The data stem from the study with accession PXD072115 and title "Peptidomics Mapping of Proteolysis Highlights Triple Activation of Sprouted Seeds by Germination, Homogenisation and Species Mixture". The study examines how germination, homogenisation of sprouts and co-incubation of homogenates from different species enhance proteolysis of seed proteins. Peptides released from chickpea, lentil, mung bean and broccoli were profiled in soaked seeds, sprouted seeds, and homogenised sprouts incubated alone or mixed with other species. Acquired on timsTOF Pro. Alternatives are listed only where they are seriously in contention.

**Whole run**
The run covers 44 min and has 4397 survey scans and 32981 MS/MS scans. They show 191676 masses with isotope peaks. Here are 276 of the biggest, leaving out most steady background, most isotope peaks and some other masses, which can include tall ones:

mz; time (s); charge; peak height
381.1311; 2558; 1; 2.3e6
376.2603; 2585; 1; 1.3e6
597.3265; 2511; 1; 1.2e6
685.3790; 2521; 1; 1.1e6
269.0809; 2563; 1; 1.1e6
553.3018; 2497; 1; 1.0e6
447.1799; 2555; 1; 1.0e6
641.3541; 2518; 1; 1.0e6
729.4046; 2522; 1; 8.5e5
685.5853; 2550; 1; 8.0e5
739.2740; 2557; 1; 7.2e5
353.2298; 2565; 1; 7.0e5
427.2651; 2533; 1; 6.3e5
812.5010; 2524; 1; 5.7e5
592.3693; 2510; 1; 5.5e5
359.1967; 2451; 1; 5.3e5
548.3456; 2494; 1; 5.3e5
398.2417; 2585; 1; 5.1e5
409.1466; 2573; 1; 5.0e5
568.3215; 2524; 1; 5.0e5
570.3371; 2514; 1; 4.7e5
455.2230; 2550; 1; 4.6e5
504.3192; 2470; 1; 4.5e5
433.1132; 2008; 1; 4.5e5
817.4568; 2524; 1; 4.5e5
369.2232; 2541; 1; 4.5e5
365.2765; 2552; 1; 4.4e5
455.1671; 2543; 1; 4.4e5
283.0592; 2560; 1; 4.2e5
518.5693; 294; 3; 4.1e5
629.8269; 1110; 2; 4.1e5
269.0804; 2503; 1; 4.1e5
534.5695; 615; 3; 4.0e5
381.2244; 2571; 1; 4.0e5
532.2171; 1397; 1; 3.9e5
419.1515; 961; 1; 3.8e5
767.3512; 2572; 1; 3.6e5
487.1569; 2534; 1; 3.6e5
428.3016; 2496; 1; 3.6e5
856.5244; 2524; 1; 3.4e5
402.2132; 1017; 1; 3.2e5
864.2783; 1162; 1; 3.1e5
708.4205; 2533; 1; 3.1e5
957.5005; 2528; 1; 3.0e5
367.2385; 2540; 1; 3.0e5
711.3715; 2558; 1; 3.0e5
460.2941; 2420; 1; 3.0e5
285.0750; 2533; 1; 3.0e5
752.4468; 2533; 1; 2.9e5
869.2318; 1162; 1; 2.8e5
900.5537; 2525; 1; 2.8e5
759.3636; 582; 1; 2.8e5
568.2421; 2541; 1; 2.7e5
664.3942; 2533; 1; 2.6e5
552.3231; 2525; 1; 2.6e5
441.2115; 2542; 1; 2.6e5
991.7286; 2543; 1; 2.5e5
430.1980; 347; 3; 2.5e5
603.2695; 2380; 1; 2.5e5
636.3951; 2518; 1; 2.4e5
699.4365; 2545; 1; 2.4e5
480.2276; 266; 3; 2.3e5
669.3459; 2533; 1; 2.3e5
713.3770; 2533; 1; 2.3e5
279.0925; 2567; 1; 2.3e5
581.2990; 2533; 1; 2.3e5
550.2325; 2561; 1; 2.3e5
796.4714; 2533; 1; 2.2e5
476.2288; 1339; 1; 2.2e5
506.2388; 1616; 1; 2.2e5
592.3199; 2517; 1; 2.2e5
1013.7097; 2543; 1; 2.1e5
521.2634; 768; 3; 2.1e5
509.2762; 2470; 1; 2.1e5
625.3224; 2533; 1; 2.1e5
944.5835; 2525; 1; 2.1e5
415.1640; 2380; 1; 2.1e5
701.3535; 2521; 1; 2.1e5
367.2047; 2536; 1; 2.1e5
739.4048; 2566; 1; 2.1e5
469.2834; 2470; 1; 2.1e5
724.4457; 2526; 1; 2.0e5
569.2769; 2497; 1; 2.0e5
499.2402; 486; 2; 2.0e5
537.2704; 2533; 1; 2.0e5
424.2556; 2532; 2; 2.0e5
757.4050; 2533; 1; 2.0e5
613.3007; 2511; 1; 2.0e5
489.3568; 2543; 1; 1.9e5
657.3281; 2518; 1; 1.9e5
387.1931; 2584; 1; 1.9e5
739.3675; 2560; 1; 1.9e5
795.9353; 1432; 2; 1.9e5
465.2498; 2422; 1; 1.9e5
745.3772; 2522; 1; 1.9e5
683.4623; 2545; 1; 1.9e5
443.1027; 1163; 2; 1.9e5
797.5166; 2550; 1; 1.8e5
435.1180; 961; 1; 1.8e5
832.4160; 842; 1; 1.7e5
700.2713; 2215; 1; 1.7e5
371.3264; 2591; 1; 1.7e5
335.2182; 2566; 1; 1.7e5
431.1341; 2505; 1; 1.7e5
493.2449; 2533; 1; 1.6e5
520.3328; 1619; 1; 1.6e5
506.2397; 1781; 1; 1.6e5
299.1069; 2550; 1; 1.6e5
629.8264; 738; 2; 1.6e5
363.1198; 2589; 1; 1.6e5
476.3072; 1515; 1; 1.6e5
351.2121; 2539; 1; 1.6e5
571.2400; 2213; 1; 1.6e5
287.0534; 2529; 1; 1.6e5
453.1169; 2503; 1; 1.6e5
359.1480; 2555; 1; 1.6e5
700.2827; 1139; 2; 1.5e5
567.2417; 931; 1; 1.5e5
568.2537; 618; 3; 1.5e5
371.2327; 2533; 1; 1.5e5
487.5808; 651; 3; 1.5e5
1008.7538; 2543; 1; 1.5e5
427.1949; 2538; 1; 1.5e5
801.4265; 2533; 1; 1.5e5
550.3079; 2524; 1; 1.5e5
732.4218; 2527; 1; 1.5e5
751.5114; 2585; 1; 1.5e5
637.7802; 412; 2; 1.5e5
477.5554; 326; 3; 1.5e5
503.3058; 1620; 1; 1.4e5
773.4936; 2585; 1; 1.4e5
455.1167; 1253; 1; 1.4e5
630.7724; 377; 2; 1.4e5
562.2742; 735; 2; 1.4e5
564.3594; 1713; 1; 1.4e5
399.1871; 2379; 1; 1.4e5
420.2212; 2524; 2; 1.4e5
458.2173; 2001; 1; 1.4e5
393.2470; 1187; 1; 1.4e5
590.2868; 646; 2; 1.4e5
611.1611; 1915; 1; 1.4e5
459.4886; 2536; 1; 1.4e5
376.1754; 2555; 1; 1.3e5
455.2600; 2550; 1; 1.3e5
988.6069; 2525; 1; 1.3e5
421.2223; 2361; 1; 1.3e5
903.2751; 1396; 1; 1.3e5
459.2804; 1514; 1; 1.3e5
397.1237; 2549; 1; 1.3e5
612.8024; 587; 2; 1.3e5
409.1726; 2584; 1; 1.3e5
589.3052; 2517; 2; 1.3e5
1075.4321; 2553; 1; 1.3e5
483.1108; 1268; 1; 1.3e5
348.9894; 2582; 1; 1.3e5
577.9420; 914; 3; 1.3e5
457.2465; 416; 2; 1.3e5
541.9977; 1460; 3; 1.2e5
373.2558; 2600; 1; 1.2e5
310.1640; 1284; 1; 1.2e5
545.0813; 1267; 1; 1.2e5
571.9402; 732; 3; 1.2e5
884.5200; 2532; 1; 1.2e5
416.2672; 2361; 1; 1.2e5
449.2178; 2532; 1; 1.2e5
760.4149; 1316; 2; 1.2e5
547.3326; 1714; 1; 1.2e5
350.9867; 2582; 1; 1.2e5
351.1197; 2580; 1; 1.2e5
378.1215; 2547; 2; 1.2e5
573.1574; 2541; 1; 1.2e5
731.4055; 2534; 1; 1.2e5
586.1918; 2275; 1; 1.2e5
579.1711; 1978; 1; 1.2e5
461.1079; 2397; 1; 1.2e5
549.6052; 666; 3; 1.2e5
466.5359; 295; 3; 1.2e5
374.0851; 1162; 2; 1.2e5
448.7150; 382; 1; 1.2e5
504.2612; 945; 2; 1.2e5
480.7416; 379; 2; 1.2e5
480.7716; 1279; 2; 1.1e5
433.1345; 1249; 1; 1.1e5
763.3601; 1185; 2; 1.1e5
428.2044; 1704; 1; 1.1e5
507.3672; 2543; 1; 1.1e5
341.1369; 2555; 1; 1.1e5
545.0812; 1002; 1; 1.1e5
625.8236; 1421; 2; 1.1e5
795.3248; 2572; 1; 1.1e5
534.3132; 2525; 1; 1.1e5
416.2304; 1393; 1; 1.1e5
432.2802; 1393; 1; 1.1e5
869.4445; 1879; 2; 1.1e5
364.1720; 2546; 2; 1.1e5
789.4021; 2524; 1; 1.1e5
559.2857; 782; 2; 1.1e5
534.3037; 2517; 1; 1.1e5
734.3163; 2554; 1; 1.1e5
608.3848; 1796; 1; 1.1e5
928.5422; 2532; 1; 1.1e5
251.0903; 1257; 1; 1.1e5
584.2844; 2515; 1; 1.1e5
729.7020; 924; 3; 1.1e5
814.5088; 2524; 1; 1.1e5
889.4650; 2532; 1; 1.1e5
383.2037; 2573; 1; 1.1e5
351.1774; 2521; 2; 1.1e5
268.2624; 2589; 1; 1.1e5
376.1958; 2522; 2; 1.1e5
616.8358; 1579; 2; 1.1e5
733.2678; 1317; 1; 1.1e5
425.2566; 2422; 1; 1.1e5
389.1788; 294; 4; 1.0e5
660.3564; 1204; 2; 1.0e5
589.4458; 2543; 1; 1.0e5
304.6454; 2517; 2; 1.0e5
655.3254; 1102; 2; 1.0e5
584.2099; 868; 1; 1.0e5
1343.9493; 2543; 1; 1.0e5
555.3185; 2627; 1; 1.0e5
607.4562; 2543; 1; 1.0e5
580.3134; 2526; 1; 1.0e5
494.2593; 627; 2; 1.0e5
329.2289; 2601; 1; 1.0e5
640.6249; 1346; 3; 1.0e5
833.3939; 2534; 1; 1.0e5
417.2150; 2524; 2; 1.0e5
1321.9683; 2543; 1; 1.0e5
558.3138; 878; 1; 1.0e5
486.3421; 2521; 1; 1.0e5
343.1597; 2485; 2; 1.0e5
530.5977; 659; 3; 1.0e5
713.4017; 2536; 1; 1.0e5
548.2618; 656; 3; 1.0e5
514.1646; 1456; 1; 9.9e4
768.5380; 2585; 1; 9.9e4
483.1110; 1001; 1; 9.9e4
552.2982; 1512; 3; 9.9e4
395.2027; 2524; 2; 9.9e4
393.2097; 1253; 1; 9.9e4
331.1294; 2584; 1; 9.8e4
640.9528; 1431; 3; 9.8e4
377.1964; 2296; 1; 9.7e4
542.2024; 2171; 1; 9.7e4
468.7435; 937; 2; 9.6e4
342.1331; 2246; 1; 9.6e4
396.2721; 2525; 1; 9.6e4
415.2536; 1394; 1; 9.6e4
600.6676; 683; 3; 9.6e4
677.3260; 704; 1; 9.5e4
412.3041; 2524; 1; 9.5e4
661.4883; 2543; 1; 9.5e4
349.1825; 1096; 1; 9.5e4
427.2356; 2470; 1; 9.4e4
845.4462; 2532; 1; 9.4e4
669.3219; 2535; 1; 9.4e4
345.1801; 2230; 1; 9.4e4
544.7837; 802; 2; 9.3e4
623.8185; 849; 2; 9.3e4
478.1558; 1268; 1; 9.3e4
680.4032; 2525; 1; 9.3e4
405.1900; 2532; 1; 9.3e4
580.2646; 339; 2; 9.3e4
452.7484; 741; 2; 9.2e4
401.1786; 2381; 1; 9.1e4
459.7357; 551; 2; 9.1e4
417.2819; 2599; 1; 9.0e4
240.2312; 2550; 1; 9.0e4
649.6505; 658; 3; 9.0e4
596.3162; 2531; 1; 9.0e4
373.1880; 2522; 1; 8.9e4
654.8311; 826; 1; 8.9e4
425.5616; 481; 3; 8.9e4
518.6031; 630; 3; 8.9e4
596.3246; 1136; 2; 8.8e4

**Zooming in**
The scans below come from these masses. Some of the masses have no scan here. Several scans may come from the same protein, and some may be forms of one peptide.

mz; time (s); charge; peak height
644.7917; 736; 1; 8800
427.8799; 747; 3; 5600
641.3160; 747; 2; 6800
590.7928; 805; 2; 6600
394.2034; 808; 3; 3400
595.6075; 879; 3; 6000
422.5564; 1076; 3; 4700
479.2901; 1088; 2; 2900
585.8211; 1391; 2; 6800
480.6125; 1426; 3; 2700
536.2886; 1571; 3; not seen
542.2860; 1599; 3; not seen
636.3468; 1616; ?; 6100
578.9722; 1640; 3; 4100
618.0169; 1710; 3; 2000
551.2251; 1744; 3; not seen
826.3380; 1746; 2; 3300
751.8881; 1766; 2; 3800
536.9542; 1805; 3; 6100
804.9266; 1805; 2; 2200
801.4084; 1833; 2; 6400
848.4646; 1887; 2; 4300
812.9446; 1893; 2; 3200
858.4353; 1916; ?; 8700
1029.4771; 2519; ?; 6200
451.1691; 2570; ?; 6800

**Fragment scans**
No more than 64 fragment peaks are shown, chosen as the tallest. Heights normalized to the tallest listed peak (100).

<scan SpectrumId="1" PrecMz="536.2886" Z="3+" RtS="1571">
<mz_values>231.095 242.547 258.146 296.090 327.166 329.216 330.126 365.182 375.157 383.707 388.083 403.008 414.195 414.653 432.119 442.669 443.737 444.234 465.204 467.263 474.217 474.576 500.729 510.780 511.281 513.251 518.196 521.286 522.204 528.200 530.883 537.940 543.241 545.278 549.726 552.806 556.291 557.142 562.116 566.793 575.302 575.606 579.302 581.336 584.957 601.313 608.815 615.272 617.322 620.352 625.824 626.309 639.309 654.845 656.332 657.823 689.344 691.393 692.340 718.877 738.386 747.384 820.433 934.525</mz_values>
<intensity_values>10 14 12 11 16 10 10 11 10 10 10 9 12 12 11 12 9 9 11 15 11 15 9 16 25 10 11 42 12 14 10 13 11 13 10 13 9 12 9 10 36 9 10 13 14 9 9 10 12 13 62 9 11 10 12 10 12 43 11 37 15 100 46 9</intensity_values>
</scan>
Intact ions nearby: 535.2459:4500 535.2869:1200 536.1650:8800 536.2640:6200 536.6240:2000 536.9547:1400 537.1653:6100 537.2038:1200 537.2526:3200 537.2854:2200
Suggested sequence: IGSVTESIEAVRMSK
Chance of being right: 99%
Protein: phosphopyruvate hydratase (LOC101497047, A0A3Q7XWI9)
Fragment assignments: 747.38: y14++, 625.82: y11++, 820.43: y7+, 691.39: y6+, 521.29: y4+, 718.88: y13++, 575.30: y10++, 510.78: y9++, 467.26: y8++, 738.39: y14-H2O++, 620.35: y5+, 656.33: b7-H2O+, 258.15: b3+, 365.18: y3+, 566.79: y10-NH3++, 231.10: TE internal

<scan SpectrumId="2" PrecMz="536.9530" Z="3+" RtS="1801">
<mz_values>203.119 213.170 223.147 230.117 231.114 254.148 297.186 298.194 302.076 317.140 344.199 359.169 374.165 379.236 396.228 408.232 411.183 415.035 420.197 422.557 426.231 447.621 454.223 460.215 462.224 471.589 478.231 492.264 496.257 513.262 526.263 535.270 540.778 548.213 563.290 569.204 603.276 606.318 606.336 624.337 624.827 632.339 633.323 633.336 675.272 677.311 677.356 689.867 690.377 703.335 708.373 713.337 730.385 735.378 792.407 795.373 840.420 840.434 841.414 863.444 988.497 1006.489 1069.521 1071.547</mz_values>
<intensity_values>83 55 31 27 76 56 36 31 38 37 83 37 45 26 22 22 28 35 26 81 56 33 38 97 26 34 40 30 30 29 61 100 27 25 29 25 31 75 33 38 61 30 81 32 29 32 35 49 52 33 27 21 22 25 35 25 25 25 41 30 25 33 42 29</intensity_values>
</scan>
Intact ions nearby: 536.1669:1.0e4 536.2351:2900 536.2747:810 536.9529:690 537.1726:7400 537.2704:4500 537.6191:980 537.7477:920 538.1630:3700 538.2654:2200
Suggested sequence: MVLPVGATSFKEAMK
Chance of being right: 90%
Protein: phosphopyruvate hydratase (LOC101497047, A0A3Q7XWI9)
Fragment assignments: 535.27: y10++, 460.22: y4-H2O+, 203.12: a2+, 344.20: b3+, 422.56: y12+++, 231.11: b2+, 526.26: y10-H2O++, 624.83: y12-NH3++, 254.15: PVG internal, 426.23: PVGAT internal, 689.87: y13++, 1069.52: y10+, 478.23: y4+, 624.34: y12-H2O++, 606.34: y5+, 633.34: y12++, 513.26: PVGATS internal, 735.38: y6-H2O+, 840.43: y7+

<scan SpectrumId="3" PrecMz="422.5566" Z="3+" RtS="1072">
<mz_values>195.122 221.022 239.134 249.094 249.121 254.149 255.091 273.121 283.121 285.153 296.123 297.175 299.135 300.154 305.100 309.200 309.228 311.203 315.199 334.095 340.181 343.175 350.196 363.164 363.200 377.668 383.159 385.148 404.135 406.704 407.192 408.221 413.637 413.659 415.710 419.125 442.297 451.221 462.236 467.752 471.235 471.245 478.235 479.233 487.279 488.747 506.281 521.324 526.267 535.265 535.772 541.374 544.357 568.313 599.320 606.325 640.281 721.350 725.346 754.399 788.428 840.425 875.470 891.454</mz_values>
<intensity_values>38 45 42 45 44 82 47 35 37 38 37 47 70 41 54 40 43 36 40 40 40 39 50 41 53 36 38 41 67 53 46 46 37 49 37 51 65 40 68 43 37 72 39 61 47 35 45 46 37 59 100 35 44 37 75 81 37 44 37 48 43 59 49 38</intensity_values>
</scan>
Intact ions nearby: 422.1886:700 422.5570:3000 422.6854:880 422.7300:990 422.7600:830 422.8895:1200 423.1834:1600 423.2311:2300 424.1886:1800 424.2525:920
Compared with scan 2, the neutral mass is about 343.19 Da lighter. The peaks in common include that scan's y4+, y5+, y7+ and y10++.
Suggested sequence: PVGATSFKEAMK
Chance of being right: 99%
Protein: phosphopyruvate hydratase (LOC101497047, A0A3Q7XWI9)
Fragment assignments: 254.15: b3+, 606.33: y5+, 471.25: y8++, 462.24: y8-H2O++, 840.43: y7+, 535.27: y10++, 408.22: b5-H2O+, 788.43: b8+, 478.24: y4+, 526.27: y10-H2O++

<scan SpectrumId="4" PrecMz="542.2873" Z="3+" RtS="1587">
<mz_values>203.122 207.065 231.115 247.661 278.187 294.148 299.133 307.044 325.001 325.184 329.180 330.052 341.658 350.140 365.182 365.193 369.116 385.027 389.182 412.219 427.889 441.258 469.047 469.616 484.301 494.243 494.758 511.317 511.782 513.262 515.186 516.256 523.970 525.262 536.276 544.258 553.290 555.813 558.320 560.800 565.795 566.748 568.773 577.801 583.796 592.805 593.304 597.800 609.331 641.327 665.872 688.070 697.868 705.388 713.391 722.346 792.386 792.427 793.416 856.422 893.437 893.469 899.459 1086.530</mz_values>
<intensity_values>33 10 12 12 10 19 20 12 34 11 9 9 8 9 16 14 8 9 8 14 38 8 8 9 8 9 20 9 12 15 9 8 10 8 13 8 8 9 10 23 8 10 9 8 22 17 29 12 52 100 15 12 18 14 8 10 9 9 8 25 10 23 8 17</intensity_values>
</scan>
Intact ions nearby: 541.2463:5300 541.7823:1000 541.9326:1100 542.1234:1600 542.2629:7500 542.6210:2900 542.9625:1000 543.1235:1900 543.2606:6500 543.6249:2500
Against scan 2, this peptide measures about 16.00 Da heavier. Shared peaks include that scan's b2+. Shifted by that mass, divided by the ion's charge: that scan's y7+ to 856.42, y12++ to 641.33, y12+++ to 427.89, y13++ to 697.87.
Suggested sequence: MVLPVGATSFKEAM[Oxidation]K
Chance of being right: 90%
Protein: phosphopyruvate hydratase (LOC101497047, A0A3Q7XWI9)
Fragment assignments: 641.33: y12++, 609.33: y12-CH4SO++, 427.89: y12+++, 203.12: a2+, 856.42: y7+, 560.80: y11-CH4SO++, 893.47: y8-CH4SO+, 583.80: y11-H2O++, 294.15: y2+, 697.87: y13++, 592.81: y11++, 365.18: y3+, 513.26: PVGATS internal, 665.87: y13-CH4SO++, 705.39: y6-CH4SO+, 536.28: parent-H2O+++, 231.12: b2+, 325.18: PVGA internal, 558.32: y5-CH4SO+, 792.43: y7-CH4SO+, 329.18: KEA internal, 441.26: b4+

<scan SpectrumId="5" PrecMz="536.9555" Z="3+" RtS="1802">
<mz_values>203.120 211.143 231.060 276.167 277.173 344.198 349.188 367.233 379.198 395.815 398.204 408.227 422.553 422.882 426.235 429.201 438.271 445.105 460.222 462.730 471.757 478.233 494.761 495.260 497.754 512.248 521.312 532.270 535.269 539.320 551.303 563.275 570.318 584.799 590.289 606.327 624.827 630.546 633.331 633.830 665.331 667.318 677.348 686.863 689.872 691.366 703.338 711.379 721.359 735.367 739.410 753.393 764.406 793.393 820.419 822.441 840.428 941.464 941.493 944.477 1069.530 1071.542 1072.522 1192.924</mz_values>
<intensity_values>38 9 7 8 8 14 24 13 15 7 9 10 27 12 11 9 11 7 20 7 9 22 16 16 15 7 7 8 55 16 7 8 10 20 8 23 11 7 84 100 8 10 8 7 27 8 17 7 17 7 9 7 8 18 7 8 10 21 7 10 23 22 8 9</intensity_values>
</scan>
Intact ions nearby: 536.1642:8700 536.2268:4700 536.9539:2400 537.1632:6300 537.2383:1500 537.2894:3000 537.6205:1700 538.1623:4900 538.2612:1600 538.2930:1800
The same precursor as scan 2 and at about the same time. The peaks in common include that scan's y4+, y5+, y7+, y10+, y10++, y12++, y12+++ and y13++.
Suggested sequence: MVLPVGATSFKEAMK
Chance of being right: 99%
Protein: phosphopyruvate hydratase (LOC101497047, A0A3Q7XWI9)
Fragment assignments: 633.83: y12++ isotope, 633.33: y12++, 535.27: y10++, 203.12: a2+, 689.87: y13++, 422.55: y12+++, 349.19: y3+, 1069.53: y10+, 606.33: y5+, 478.23: y4+, 941.46: y8+, 584.80: y11++, 460.22: y4-H2O+, 497.75: y9-H2O++, 344.20: b3+, 367.23: LPVG internal, 426.24: PVGAT internal, 624.83: y12-NH3++, 840.43: y7+, 211.14: LP internal, 739.41: y14++, 276.17: FK internal, 462.73: y8-NH3++, 753.39: y6+

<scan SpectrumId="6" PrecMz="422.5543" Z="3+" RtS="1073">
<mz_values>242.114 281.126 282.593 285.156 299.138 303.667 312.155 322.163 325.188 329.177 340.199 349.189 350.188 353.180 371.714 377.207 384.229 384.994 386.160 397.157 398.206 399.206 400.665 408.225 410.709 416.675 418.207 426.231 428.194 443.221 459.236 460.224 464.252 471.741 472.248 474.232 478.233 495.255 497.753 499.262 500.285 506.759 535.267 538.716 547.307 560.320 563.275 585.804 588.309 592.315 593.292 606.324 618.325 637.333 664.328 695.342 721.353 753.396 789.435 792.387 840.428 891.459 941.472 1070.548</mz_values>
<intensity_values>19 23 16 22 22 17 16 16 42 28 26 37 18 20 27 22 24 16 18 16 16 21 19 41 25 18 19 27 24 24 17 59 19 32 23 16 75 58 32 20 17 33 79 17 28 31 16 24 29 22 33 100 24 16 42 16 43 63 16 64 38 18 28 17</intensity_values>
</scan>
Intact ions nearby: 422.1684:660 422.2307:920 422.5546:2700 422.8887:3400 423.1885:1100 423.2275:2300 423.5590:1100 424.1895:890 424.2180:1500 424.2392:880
The same precursor as scan 3 and at about the same time. Recurring here: that scan's y4+, y5+, y7+ and y10++.
Suggested sequence: PVGATSFKEAMK
Chance of being right: 99%
Protein: phosphopyruvate hydratase (LOC101497047, A0A3Q7XWI9)
Fragment assignments: 606.32: y5+, 535.27: y10++, 478.23: y4+, 753.40: y6+, 460.22: y4-H2O+, 495.26: b6-H2O+, 325.19: b4+, 408.23: b5-H2O+, 840.43: y7+, 349.19: y3+, 506.76: y9++, 497.75: y9-H2O++, 588.31: y5-H2O+, 941.47: y8+, 426.23: b5+, 377.21: y6++, 464.25: TSFK internal, 303.67: y5++, 459.24: b9++

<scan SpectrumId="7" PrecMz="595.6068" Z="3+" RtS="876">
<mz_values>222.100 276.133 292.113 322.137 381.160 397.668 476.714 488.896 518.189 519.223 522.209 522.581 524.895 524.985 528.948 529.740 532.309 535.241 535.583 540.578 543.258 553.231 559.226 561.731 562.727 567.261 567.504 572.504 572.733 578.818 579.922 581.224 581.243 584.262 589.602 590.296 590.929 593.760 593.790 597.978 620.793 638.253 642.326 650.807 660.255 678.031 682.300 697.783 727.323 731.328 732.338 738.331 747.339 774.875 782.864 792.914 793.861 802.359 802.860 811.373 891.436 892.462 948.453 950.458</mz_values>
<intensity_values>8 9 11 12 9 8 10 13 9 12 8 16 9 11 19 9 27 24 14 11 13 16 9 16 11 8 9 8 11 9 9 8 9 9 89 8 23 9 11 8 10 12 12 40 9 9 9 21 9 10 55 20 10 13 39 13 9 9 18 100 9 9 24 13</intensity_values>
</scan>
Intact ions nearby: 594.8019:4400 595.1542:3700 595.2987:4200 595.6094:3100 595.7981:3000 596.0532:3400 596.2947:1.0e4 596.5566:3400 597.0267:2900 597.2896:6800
Suggested sequence: YGTYNTHGGGGGMTGAVGK
Chance of being right: 99%
Protein: Dehydrin (DHN, A0A249JPZ9)
Fragment assignments: 811.37: y18++, 589.60: parent-H2O+++, 732.34: y16++, 650.81: y15++, 782.86: y17++, 532.31: y6+, 948.45: y12+, 697.78: b15-NH3++, 802.86: y18-NH3++, 561.73: b12++, 543.26: y13++, 322.14: b3+, 593.79: y14++, 891.44: y11+, 802.36: y18-H2O++

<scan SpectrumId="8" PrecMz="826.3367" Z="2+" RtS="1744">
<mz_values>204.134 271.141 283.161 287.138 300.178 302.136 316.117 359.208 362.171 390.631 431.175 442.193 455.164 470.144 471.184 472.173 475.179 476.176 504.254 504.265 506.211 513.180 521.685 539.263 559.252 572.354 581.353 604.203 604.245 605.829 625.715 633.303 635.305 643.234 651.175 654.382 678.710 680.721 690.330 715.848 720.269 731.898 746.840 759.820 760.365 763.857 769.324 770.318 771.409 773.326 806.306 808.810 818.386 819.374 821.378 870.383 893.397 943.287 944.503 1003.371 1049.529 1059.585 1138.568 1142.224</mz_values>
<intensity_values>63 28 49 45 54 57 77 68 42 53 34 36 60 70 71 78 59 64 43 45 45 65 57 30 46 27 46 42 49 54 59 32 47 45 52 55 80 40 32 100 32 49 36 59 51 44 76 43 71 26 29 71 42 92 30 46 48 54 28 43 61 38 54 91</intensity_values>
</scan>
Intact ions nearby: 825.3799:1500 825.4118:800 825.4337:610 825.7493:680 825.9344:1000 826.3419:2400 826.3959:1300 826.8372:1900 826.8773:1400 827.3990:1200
Suggested sequence: DPFDQDDWEHYGK
Chance of being right: 70%
Protein: phosphopyruvate hydratase (LOC101497047, A0A3Q7XWI9), if the peptide is right
Fragment assignments: 819.37: y6+, 204.13: y2+, 475.18: b4+, 759.82: y12-H2O++, 643.23: b10++, 504.25: y4+, 633.30: y5+

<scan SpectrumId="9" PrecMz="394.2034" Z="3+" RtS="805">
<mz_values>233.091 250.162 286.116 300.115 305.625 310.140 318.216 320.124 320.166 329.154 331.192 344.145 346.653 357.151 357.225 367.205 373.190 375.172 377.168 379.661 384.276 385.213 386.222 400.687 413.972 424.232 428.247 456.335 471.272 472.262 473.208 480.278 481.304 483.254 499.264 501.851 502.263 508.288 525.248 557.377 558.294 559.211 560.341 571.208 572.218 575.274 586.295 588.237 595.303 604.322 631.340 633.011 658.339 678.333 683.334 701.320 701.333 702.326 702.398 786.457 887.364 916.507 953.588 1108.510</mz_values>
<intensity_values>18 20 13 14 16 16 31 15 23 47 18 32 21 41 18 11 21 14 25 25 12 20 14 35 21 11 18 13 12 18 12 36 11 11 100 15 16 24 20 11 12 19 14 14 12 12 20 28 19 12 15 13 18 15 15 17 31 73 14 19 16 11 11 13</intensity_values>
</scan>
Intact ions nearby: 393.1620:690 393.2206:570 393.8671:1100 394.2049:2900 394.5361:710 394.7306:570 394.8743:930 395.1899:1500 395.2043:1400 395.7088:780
Suggested sequence: LRDGGSDYLGK
Chance of being right: 70%
Protein: phosphopyruvate hydratase (LOC101497047, A0A3Q7XWI9), if the peptide is right
Fragment assignments: 499.26: b5+, 329.15: RDG internal, 480.28: y4+, 525.25: y10-H2O++, 385.21: b3+, 586.30: b6+, 595.30: y5+, 357.23: a3+, 701.32: b7+, 558.29: a6+, 424.23: b4-H2O+, 367.21: b3-H2O+

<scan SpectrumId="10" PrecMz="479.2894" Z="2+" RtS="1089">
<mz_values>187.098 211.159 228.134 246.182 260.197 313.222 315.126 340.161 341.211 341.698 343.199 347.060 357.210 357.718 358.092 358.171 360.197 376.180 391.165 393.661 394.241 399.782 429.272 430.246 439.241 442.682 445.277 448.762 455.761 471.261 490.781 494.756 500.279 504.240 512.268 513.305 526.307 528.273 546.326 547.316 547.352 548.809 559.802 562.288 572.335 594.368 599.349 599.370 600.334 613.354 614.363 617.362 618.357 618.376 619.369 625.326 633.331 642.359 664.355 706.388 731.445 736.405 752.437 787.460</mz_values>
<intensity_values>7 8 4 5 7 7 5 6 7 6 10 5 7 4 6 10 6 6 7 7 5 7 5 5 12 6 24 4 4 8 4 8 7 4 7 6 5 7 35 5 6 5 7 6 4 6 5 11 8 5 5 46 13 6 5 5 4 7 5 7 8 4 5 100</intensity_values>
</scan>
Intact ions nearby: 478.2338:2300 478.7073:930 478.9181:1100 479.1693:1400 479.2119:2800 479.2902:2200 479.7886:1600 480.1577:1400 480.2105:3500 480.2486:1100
Suggested sequence: AVGLATGQIK
Chance of being right: 99%
Protein: phosphopyruvate hydratase (LOC101497047, A0A3Q7XWI9)
Fragment assignments: 787.46: y8+, 617.36: y6+, 546.33: y5+, 445.28: y4+, 358.17: ATGQ internal, 343.20: GLAT internal, 600.33: y6-NH3+, 260.20: y2+, 357.21: y7-NH3++, 513.31: b6+, 599.35: y6-H2O+, 394.24: y8++, 228.13: b3+

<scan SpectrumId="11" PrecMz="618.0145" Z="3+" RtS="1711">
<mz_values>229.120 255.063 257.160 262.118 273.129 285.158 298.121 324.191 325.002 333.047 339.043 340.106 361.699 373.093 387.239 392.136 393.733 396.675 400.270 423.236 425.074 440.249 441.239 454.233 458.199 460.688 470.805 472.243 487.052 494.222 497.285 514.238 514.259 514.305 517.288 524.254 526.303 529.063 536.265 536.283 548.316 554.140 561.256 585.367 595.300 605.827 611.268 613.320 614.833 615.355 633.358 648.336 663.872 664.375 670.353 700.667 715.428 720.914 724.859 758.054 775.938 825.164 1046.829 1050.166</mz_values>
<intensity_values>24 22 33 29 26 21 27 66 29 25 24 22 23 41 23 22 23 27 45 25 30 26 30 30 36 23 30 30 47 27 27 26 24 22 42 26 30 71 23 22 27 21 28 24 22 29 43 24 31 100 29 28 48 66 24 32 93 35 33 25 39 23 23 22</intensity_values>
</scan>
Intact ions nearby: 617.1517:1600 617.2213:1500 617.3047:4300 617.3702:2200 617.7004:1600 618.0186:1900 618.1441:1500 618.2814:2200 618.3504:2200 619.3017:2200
Suggested sequence: ANVQIVGDDLLVTNPKR
Chance of being right: 90%
Protein: phosphopyruvate hydratase (LOC101497047, A0A3Q7XWI9)
Fragment assignments: 615.36: y5+, 664.38: b7-H2O+, 663.87: y12++, 400.27: y3+, 775.94: y14-NH3++, 257.16: a3+, 526.30: b5+, 470.81: y8++, 605.83: y11-NH3++, 497.29: y4-NH3+, 514.31: y4+, 285.16: b3+

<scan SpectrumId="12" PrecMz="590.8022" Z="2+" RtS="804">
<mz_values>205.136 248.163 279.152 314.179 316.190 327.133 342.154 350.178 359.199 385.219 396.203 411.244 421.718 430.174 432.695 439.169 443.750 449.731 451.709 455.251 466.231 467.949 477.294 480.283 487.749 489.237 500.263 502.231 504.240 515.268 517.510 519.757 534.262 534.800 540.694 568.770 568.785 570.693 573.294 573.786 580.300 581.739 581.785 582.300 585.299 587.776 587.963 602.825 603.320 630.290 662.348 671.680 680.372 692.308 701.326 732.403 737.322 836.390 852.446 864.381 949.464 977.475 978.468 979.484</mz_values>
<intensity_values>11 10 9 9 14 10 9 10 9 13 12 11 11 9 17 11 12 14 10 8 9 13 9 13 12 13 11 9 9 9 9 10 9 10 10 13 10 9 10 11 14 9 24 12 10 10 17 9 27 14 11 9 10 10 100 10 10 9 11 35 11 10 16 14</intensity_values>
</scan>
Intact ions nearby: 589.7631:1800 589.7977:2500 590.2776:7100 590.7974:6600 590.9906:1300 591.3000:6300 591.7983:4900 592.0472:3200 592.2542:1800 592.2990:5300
Suggested sequence: LRDGGSDYLGK
Chance of being right: 99%
Protein: phosphopyruvate hydratase (LOC101497047, A0A3Q7XWI9)
Fragment assignments: 701.33: b7+, 864.38: b8+, 581.79: parent-H2O++, 432.70: b8++, 489.24: b9++, 480.28: y4+, 385.22: b3+, 977.48: b9+, 342.15: b7-H2O++, 534.26: y10++, 836.39: a8+

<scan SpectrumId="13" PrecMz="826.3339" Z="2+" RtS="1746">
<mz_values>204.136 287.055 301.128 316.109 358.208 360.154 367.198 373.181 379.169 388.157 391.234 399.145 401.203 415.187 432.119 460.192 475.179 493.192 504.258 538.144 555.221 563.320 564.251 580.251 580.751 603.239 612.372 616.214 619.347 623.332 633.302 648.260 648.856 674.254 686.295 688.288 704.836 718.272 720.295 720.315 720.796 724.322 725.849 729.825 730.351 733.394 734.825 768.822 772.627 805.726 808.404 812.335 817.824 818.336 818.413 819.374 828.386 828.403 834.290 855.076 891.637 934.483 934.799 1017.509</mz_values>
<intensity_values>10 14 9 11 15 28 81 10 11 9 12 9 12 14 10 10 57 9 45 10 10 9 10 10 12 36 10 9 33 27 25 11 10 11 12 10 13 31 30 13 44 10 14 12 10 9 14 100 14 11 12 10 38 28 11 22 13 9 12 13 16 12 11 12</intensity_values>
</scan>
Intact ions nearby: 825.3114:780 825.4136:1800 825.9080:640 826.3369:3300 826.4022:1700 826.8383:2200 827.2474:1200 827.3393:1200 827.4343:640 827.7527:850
Suggested sequence: DPFDQDDWEHYGK
Chance of being right: 99%
Protein: phosphopyruvate hydratase (LOC101497047, A0A3Q7XWI9)
Fragment assignments: 768.82: y12++, 367.20: y3+, 475.18: b4+, 504.26: y4+, 720.80: y11++ isotope, 817.82: parent-NH3++, 603.24: b5+, 718.27: b6+, 720.30: y11++, 360.15: b3+, 633.30: y5+, 819.37: y6+, 580.75: y9-H2O++ isotope, 580.25: y9-H2O++, 204.14: y2+, 301.13: HY internal

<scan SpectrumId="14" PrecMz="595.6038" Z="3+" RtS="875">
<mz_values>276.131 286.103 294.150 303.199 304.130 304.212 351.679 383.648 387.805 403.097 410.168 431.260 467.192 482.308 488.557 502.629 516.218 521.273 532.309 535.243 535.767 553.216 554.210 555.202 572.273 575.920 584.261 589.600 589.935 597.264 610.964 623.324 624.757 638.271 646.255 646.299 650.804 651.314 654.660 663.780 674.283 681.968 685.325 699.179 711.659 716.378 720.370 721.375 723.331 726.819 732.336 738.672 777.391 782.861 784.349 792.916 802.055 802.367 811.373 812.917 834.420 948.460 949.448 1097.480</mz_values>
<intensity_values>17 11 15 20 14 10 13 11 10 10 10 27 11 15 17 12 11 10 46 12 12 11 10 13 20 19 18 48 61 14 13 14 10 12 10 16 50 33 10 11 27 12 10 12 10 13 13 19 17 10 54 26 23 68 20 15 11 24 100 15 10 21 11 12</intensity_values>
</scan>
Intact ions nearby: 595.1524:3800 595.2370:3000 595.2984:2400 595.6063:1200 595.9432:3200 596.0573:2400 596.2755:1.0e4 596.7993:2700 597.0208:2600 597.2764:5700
The same precursor as scan 7 and at about the same time. Recurring here: that scan's y6+, y12+, y15++, y16++, y17++ and y18++.
Suggested sequence: YGTYNTHGGGGGMTGAVGK
Chance of being right: 99%
Protein: Dehydrin (DHN, A0A249JPZ9)
Fragment assignments: 811.37: y18++, 782.86: y17++, 589.94: parent-NH3+++, 732.34: y16++, 650.80: y15++, 589.60: parent-H2O+++, 532.31: y6+, 431.26: y5+, 802.37: y18-H2O++, 777.39: y9+, 948.46: y12+, 303.20: y3+, 488.56: y16+++, 723.33: y16-H2O++, 304.13: b3-H2O+, 720.37: y8+, 351.68: y8-H2O++, 516.22: YNTH internal, 467.19: b4-H2O+, 553.22: b12-NH3++, 834.42: y10+

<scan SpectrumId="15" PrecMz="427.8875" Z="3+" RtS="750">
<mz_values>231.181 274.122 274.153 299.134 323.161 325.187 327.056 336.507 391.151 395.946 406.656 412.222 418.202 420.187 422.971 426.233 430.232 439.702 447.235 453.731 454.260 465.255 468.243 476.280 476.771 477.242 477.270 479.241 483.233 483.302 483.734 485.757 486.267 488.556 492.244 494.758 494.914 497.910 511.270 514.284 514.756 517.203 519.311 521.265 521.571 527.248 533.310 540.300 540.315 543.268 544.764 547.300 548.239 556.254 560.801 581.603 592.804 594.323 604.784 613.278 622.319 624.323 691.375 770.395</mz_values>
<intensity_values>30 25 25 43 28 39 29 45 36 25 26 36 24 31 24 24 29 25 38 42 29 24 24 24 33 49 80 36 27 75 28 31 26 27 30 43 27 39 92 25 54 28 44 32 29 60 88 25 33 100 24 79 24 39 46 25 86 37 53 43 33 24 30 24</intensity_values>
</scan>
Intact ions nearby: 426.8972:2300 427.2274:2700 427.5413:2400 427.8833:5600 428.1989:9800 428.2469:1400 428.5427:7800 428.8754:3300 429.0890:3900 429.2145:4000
Against scan 3, the neutral mass is about 15.99 Da heavier. Shifted by that mass, divided by the ion's charge: scan 3's y5+ to 622.32, y8++ to 479.24, y10++ to 543.27.
Suggested sequence: PVGATSFKEAM[Oxidation]K
Chance of being right: 99%
Protein: phosphopyruvate hydratase (LOC101497047, A0A3Q7XWI9)
Fragment assignments: 543.27: y10++, 511.27: y10-CH4SO++, 592.80: y11++, 514.76: y9++, 560.80: y11-CH4SO++, 494.76: b10++, 325.19: b4+, 479.24: y8++, 622.32: y5+, 485.76: b10-H2O++, 430.23: y4-CH4SO+, 426.23: b5+

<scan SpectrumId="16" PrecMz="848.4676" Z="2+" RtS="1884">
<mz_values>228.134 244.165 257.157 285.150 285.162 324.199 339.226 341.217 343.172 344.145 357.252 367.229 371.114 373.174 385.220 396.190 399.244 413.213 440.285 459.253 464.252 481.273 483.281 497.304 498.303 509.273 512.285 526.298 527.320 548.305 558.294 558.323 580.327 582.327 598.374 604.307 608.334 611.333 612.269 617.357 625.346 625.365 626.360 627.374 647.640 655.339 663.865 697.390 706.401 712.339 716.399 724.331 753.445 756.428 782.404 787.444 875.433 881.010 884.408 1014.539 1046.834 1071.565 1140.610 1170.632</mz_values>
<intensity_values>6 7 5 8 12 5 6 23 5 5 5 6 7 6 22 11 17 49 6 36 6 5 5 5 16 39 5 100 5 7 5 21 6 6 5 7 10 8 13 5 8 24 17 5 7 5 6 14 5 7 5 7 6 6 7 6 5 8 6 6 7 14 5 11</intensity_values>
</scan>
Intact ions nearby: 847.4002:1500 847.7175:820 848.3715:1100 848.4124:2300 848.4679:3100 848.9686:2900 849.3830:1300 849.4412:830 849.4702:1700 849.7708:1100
Compared with scan 11, the neutral mass is about 156.10 Da lighter. The peaks in common include scan 11's b5+. Shifted by that mass: scan 11's y3+ to 244.17 (y2+ here), y5+ to 459.25 (y4+ here).
Suggested sequence: ANVQIVGDDLLVTNPK
Chance of being right: 99%
Protein: phosphopyruvate hydratase (LOC101497047, A0A3Q7XWI9)
Fragment assignments: 526.30: b5+, 413.21: b4+, 509.27: b5-NH3+, 459.25: y4+, 625.37: b6+, 341.22: VQI internal, 385.22: a4+, 558.32: y5+, 498.30: a5+, 1071.57: y10+, 697.39: y13-H2O++, 1170.63: y11+, 396.19: b4-NH3+, 608.33: b6-NH3+, 244.17: y2+, 1014.54: y9+, 228.13: VQ internal, 440.29: VQIV internal, 344.15: DDL internal, 257.16: a3+

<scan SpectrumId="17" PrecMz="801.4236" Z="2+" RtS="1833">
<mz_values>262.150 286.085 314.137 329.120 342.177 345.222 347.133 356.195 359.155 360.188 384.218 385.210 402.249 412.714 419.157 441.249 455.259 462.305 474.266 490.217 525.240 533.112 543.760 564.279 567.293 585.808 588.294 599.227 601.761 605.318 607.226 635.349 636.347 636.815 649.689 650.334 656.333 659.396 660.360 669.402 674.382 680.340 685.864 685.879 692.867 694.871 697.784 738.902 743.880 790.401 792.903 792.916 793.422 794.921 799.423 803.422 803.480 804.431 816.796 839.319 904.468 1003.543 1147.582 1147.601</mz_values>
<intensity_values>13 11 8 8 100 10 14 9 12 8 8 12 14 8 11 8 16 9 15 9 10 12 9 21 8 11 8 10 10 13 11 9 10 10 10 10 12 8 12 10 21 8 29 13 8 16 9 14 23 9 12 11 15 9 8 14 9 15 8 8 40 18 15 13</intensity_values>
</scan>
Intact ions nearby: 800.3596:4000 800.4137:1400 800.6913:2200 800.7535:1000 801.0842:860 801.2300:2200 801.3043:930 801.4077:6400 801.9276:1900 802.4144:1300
Suggested sequence: VNQIGSVTESIEAVR
Chance of being right: 99%
Protein: phosphopyruvate hydratase (LOC101497047, A0A3Q7XWI9)
Fragment assignments: 342.18: b3+, 904.47: y8+, 685.86: y13-H2O++, 674.38: y6+, 1003.54: y9+, 694.87: y13++, 455.26: b4+, 793.42: parent-NH3++ isotope, 474.27: y4+, 803.42: y7+, 1147.60: y11+, 792.92: parent-NH3++, 345.22: y3+, 356.20: NQI internal, 799.42: b8+

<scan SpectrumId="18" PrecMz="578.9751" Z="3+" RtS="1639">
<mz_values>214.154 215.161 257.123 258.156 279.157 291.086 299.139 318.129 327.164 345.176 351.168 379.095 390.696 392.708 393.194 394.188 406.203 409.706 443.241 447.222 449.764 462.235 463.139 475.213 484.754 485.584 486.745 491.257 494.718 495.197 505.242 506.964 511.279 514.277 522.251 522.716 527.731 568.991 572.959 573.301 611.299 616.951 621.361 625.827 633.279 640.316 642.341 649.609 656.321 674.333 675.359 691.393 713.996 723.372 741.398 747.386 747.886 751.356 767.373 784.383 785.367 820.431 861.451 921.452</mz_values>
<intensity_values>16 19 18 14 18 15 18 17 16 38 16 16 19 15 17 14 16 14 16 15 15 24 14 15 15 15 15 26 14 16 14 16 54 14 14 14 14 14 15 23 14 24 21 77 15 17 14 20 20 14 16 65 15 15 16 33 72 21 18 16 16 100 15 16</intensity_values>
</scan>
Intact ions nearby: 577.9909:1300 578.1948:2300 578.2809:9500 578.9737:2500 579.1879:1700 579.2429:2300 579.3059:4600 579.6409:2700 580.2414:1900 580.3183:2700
Against scan 1, the neutral mass is about 128.06 Da heavier. Shared peaks include that scan's y6+, y7+, y11++ and y14++.
Suggested sequence: QIGSVTESIEAVRMSK
Chance of being right: 90%
Protein: phosphopyruvate hydratase (LOC101497047, A0A3Q7XWI9)
Fragment assignments: 820.43: y7+, 625.83: y11++, 691.39: y6+, 345.18: GSVT internal, 747.39: y14++, 573.30: parent-NH3+++, 318.13: TES internal, 675.36: y12++, 784.38: b8-H2O+, 214.15: a2+, 785.37: b8-NH3+

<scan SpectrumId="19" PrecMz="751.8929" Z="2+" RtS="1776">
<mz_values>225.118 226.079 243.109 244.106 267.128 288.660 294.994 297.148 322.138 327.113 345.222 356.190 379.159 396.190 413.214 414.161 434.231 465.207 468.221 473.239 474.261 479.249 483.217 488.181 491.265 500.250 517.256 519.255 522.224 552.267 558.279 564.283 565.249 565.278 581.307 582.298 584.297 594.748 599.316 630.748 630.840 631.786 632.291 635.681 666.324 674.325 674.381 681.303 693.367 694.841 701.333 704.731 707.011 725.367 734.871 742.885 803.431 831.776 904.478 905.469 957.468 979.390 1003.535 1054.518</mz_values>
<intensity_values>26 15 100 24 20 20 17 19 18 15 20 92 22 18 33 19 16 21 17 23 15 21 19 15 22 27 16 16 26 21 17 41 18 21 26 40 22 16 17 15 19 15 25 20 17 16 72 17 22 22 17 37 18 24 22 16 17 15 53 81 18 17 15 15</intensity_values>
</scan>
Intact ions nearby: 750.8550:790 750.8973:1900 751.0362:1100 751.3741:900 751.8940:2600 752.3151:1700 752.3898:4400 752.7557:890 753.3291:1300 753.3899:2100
Compared with scan 17, the neutral mass is about 99.06 Da lighter. Shared peaks include that scan's y3+, y4+, y6+, y7+, y8+ and y9+. Shifted by that mass: that scan's b3+ to 243.11 (b2+ here), b4+ to 356.19 (b3+ here).
Suggested sequence: NQIGSVTESIEAVR
Chance of being right: 99%
Protein: phosphopyruvate hydratase (LOC101497047, A0A3Q7XWI9)
Fragment assignments: 243.11: b2+, 356.19: b3+, 674.38: y6+, 904.48: y8+, 582.30: b6-NH3+, 413.21: b4+, 500.25: b5+, 581.31: b6-H2O+, 345.22: y3+, 483.22: b5-NH3+, 630.84: y12++, 396.19: b4-NH3+, 599.32: b6+, 803.43: y7+, 742.89: parent-H2O++, 226.08: b2-NH3+, 474.26: y4+, 1003.54: y9+

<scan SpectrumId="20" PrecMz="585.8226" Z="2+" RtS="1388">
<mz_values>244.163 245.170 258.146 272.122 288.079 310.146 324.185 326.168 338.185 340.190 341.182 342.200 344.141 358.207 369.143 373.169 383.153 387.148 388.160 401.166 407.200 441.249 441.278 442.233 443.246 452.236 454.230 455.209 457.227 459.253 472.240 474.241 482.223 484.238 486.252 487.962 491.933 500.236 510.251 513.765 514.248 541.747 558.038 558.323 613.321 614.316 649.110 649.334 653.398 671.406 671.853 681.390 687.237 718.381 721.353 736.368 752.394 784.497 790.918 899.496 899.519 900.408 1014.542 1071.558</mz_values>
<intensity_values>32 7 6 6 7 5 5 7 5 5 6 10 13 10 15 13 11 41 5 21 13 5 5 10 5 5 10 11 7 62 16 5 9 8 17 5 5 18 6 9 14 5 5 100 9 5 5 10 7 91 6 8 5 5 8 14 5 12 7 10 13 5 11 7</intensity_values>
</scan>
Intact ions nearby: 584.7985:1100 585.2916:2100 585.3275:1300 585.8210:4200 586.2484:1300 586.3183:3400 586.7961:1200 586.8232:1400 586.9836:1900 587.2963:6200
Compared with scan 16, the neutral mass is about 525.29 Da lighter. Shared peaks include that scan's y2+, y4+, y5+, y9+ and y10+.
Suggested sequence: VGDDLLVTNPK
Chance of being right: 99%
Protein: phosphopyruvate hydratase (LOC101497047, A0A3Q7XWI9)
Fragment assignments: 558.32: y5+, 671.41: y6+, 459.25: y4+, 387.15: b4+, 244.16: y2+, 401.17: GDDL internal, 500.24: b5+, 472.24: a5+, 369.14: b4-H2O+, 899.52: y8+, 344.14: DDL internal, 784.50: y7+, 1014.54: y9+, 358.21: y3+, 342.20: DLL internal, 442.23: y4-NH3+, 613.32: b6+, 482.22: b5-H2O+, 288.08: GDD internal, 457.23: DDLL internal, 653.40: y6-H2O+, 1071.56: y10+, 272.12: b3+, 341.18: y3-NH3+, 441.25: y4-H2O+

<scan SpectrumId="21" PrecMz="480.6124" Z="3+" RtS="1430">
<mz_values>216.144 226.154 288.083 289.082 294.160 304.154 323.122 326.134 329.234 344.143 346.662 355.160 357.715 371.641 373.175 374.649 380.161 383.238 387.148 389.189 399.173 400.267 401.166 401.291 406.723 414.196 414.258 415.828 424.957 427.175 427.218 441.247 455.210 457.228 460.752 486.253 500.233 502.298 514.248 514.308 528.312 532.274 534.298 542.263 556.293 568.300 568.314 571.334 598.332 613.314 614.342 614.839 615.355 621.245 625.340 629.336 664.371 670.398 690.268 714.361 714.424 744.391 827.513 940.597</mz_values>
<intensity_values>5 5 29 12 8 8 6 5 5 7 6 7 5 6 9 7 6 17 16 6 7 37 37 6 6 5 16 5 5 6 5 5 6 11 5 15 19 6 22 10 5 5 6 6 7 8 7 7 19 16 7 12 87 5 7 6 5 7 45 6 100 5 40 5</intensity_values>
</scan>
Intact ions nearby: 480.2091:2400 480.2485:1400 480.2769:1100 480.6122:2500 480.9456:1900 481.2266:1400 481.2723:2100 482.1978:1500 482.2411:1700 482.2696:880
Relative to scan 11, this peptide measures about 412.21 Da lighter. Shared peaks include that scan's y3+, y4+ and y5+.
Suggested sequence: IVGDDLLVTNPKR
Chance of being right: 98%
Protein: phosphopyruvate hydratase (LOC101497047, A0A3Q7XWI9)
Fragment assignments: 714.42: y6+, 615.36: y5+, 827.51: y7+, 400.27: y3+, 401.17: GDDL internal, 288.08: GDD internal, 500.23: b5+, 598.33: y5-NH3+, 383.24: y3-NH3+, 613.31: b6+, 387.15: VGDD internal, 414.26: y7++, 457.23: DDLL internal, 514.31: y4+, 614.34: y11++, 344.14: DDL internal, 226.15: PK internal, 357.72: y6++, 940.60: y8+, 441.25: TNPK internal, 528.31: y9++

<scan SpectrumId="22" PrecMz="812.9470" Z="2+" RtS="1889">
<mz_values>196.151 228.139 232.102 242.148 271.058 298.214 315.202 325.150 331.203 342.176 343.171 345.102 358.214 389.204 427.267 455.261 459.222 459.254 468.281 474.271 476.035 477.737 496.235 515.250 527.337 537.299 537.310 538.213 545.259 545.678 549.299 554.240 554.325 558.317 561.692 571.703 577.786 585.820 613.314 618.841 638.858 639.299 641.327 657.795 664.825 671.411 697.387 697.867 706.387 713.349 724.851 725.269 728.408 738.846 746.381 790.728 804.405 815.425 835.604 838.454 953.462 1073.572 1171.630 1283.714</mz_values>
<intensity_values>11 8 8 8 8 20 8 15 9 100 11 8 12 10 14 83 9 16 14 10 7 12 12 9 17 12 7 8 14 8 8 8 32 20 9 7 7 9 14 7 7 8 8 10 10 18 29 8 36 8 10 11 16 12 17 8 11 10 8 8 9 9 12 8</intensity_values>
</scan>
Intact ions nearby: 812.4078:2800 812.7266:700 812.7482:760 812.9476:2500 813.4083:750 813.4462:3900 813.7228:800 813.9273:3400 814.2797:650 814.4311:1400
Relative to scan 16, this peptide measures about 71.04 Da lighter. Recurring here: that scan's y4+ and y5+. Moved by the same mass: that scan's b4+ to 342.18 (b3+ here), b5+ to 455.26 (b4+ here), b6+ to 554.33 (b5+ here).
Suggested sequence: NVQIVGDDLLVTNPK
Chance of being right: 99%
Protein: phosphopyruvate hydratase (LOC101497047, A0A3Q7XWI9)
Fragment assignments: 342.18: b3+, 455.26: b4+, 706.39: y13++, 554.33: b5+, 697.39: y13-H2O++, 558.32: y5+, 671.41: y6+, 459.25: y4+, 325.15: b3-NH3+, 427.27: a4+, 537.30: b5-NH3+, 358.21: y3+, 585.82: y11++, 242.15: QI internal, 1283.71: y12+, 697.87: y13-NH3++

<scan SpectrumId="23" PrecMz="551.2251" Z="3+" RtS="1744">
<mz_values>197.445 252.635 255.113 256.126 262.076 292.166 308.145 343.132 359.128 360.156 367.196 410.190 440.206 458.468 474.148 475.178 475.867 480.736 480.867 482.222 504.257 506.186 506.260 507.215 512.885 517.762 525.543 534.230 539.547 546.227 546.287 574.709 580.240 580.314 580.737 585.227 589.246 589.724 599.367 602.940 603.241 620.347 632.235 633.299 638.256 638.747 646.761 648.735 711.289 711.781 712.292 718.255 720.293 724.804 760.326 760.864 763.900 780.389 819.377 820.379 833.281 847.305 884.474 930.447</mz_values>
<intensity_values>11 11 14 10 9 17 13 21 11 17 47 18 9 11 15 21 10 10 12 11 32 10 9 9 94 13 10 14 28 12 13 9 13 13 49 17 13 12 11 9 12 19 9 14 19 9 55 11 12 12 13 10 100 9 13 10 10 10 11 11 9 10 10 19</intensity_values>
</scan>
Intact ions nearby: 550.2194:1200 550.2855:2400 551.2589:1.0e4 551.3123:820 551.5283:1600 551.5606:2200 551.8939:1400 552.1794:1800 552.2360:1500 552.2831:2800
The same neutral mass as scan 13, at another charge and at about the same time. The peaks in common include scan 13's b4+, b5+, b6+, y3+, y4+, y5+, y6+ and y11++.
Suggested sequence: DPFDQDDWEHYGK
Chance of being right: 99%
Protein: phosphopyruvate hydratase (LOC101497047, A0A3Q7XWI9)
Fragment assignments: 720.29: y11++, 512.89: y12+++, 646.76: y10++, 580.74: y9-NH3++, 367.20: y3+, 504.26: y4+, 475.18: b4+, 638.26: y10-NH3++, 410.19: y6++, 585.23: b5-H2O+, 360.16: b3+, 474.15: DQDD internal, 633.30: y5+, 308.15: y5-H2O++, 589.25: y9++, 580.24: y9-H2O++, 603.24: b5+, 711.29: y11-H2O++, 711.78: y11-NH3++, 820.38: y6+ isotope, 819.38: y6+, 252.64: y4++, 506.19: FDQD internal, 718.26: b6+, 833.28: b7+

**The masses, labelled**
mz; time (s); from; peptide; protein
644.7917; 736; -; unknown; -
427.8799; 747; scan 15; PVGATSFKEAM[Oxidation]K; phosphopyruvate hydratase (A0A3Q7XWI9)
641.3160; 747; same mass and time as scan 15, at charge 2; PVGATSFKEAM[Oxidation]K; phosphopyruvate hydratase (A0A3Q7XWI9)
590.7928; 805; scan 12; LRDGGSDYLGK; phosphopyruvate hydratase (A0A3Q7XWI9)
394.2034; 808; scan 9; LRDGGSDYLGK (uncertain); phosphopyruvate hydratase (A0A3Q7XWI9), if the peptide is right
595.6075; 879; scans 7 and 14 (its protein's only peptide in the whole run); YGTYNTHGGGGGMTGAVGK; DHN (rests on one peptide)
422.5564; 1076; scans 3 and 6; PVGATSFKEAMK; phosphopyruvate hydratase (A0A3Q7XWI9)
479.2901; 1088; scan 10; AVGLATGQIK; phosphopyruvate hydratase (A0A3Q7XWI9)
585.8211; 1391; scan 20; VGDDLLVTNPK; phosphopyruvate hydratase (A0A3Q7XWI9)
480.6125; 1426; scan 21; IVGDDLLVTNPKR; phosphopyruvate hydratase (A0A3Q7XWI9)
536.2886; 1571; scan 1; IGSVTESIEAVRMSK; phosphopyruvate hydratase (A0A3Q7XWI9)
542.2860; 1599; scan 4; MVLPVGATSFKEAM[Oxidation]K; phosphopyruvate hydratase (A0A3Q7XWI9)
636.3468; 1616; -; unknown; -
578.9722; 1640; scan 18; QIGSVTESIEAVRMSK; phosphopyruvate hydratase (A0A3Q7XWI9)
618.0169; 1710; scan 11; ANVQIVGDDLLVTNPKR; phosphopyruvate hydratase (A0A3Q7XWI9)
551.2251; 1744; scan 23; DPFDQDDWEHYGK; phosphopyruvate hydratase (A0A3Q7XWI9)
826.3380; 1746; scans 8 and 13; DPFDQDDWEHYGK; phosphopyruvate hydratase (A0A3Q7XWI9)
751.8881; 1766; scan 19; NQIGSVTESIEAVR; phosphopyruvate hydratase (A0A3Q7XWI9)
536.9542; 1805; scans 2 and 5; MVLPVGATSFKEAMK; phosphopyruvate hydratase (A0A3Q7XWI9)
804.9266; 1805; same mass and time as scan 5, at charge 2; MVLPVGATSFKEAMK; phosphopyruvate hydratase (A0A3Q7XWI9)
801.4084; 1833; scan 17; VNQIGSVTESIEAVR; phosphopyruvate hydratase (A0A3Q7XWI9)
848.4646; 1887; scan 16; ANVQIVGDDLLVTNPK; phosphopyruvate hydratase (A0A3Q7XWI9)
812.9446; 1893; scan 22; NVQIVGDDLLVTNPK; phosphopyruvate hydratase (A0A3Q7XWI9)
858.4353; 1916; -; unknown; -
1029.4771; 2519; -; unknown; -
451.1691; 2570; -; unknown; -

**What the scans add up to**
- Scans 1, 2, 3, 4, 5, 6, 10, 11, 12, 13, 15, 16, 17, 18, 19, 20, 21, 22 and 23: 14 peptides of phosphopyruvate hydratase (LOC101497047, A0A3Q7XWI9). These scans cover residues 51-61, 174-188, 301-313, 320-336, 353-370 and 394-403 of its 444 residues. Scans 8 and 9 may belong here too.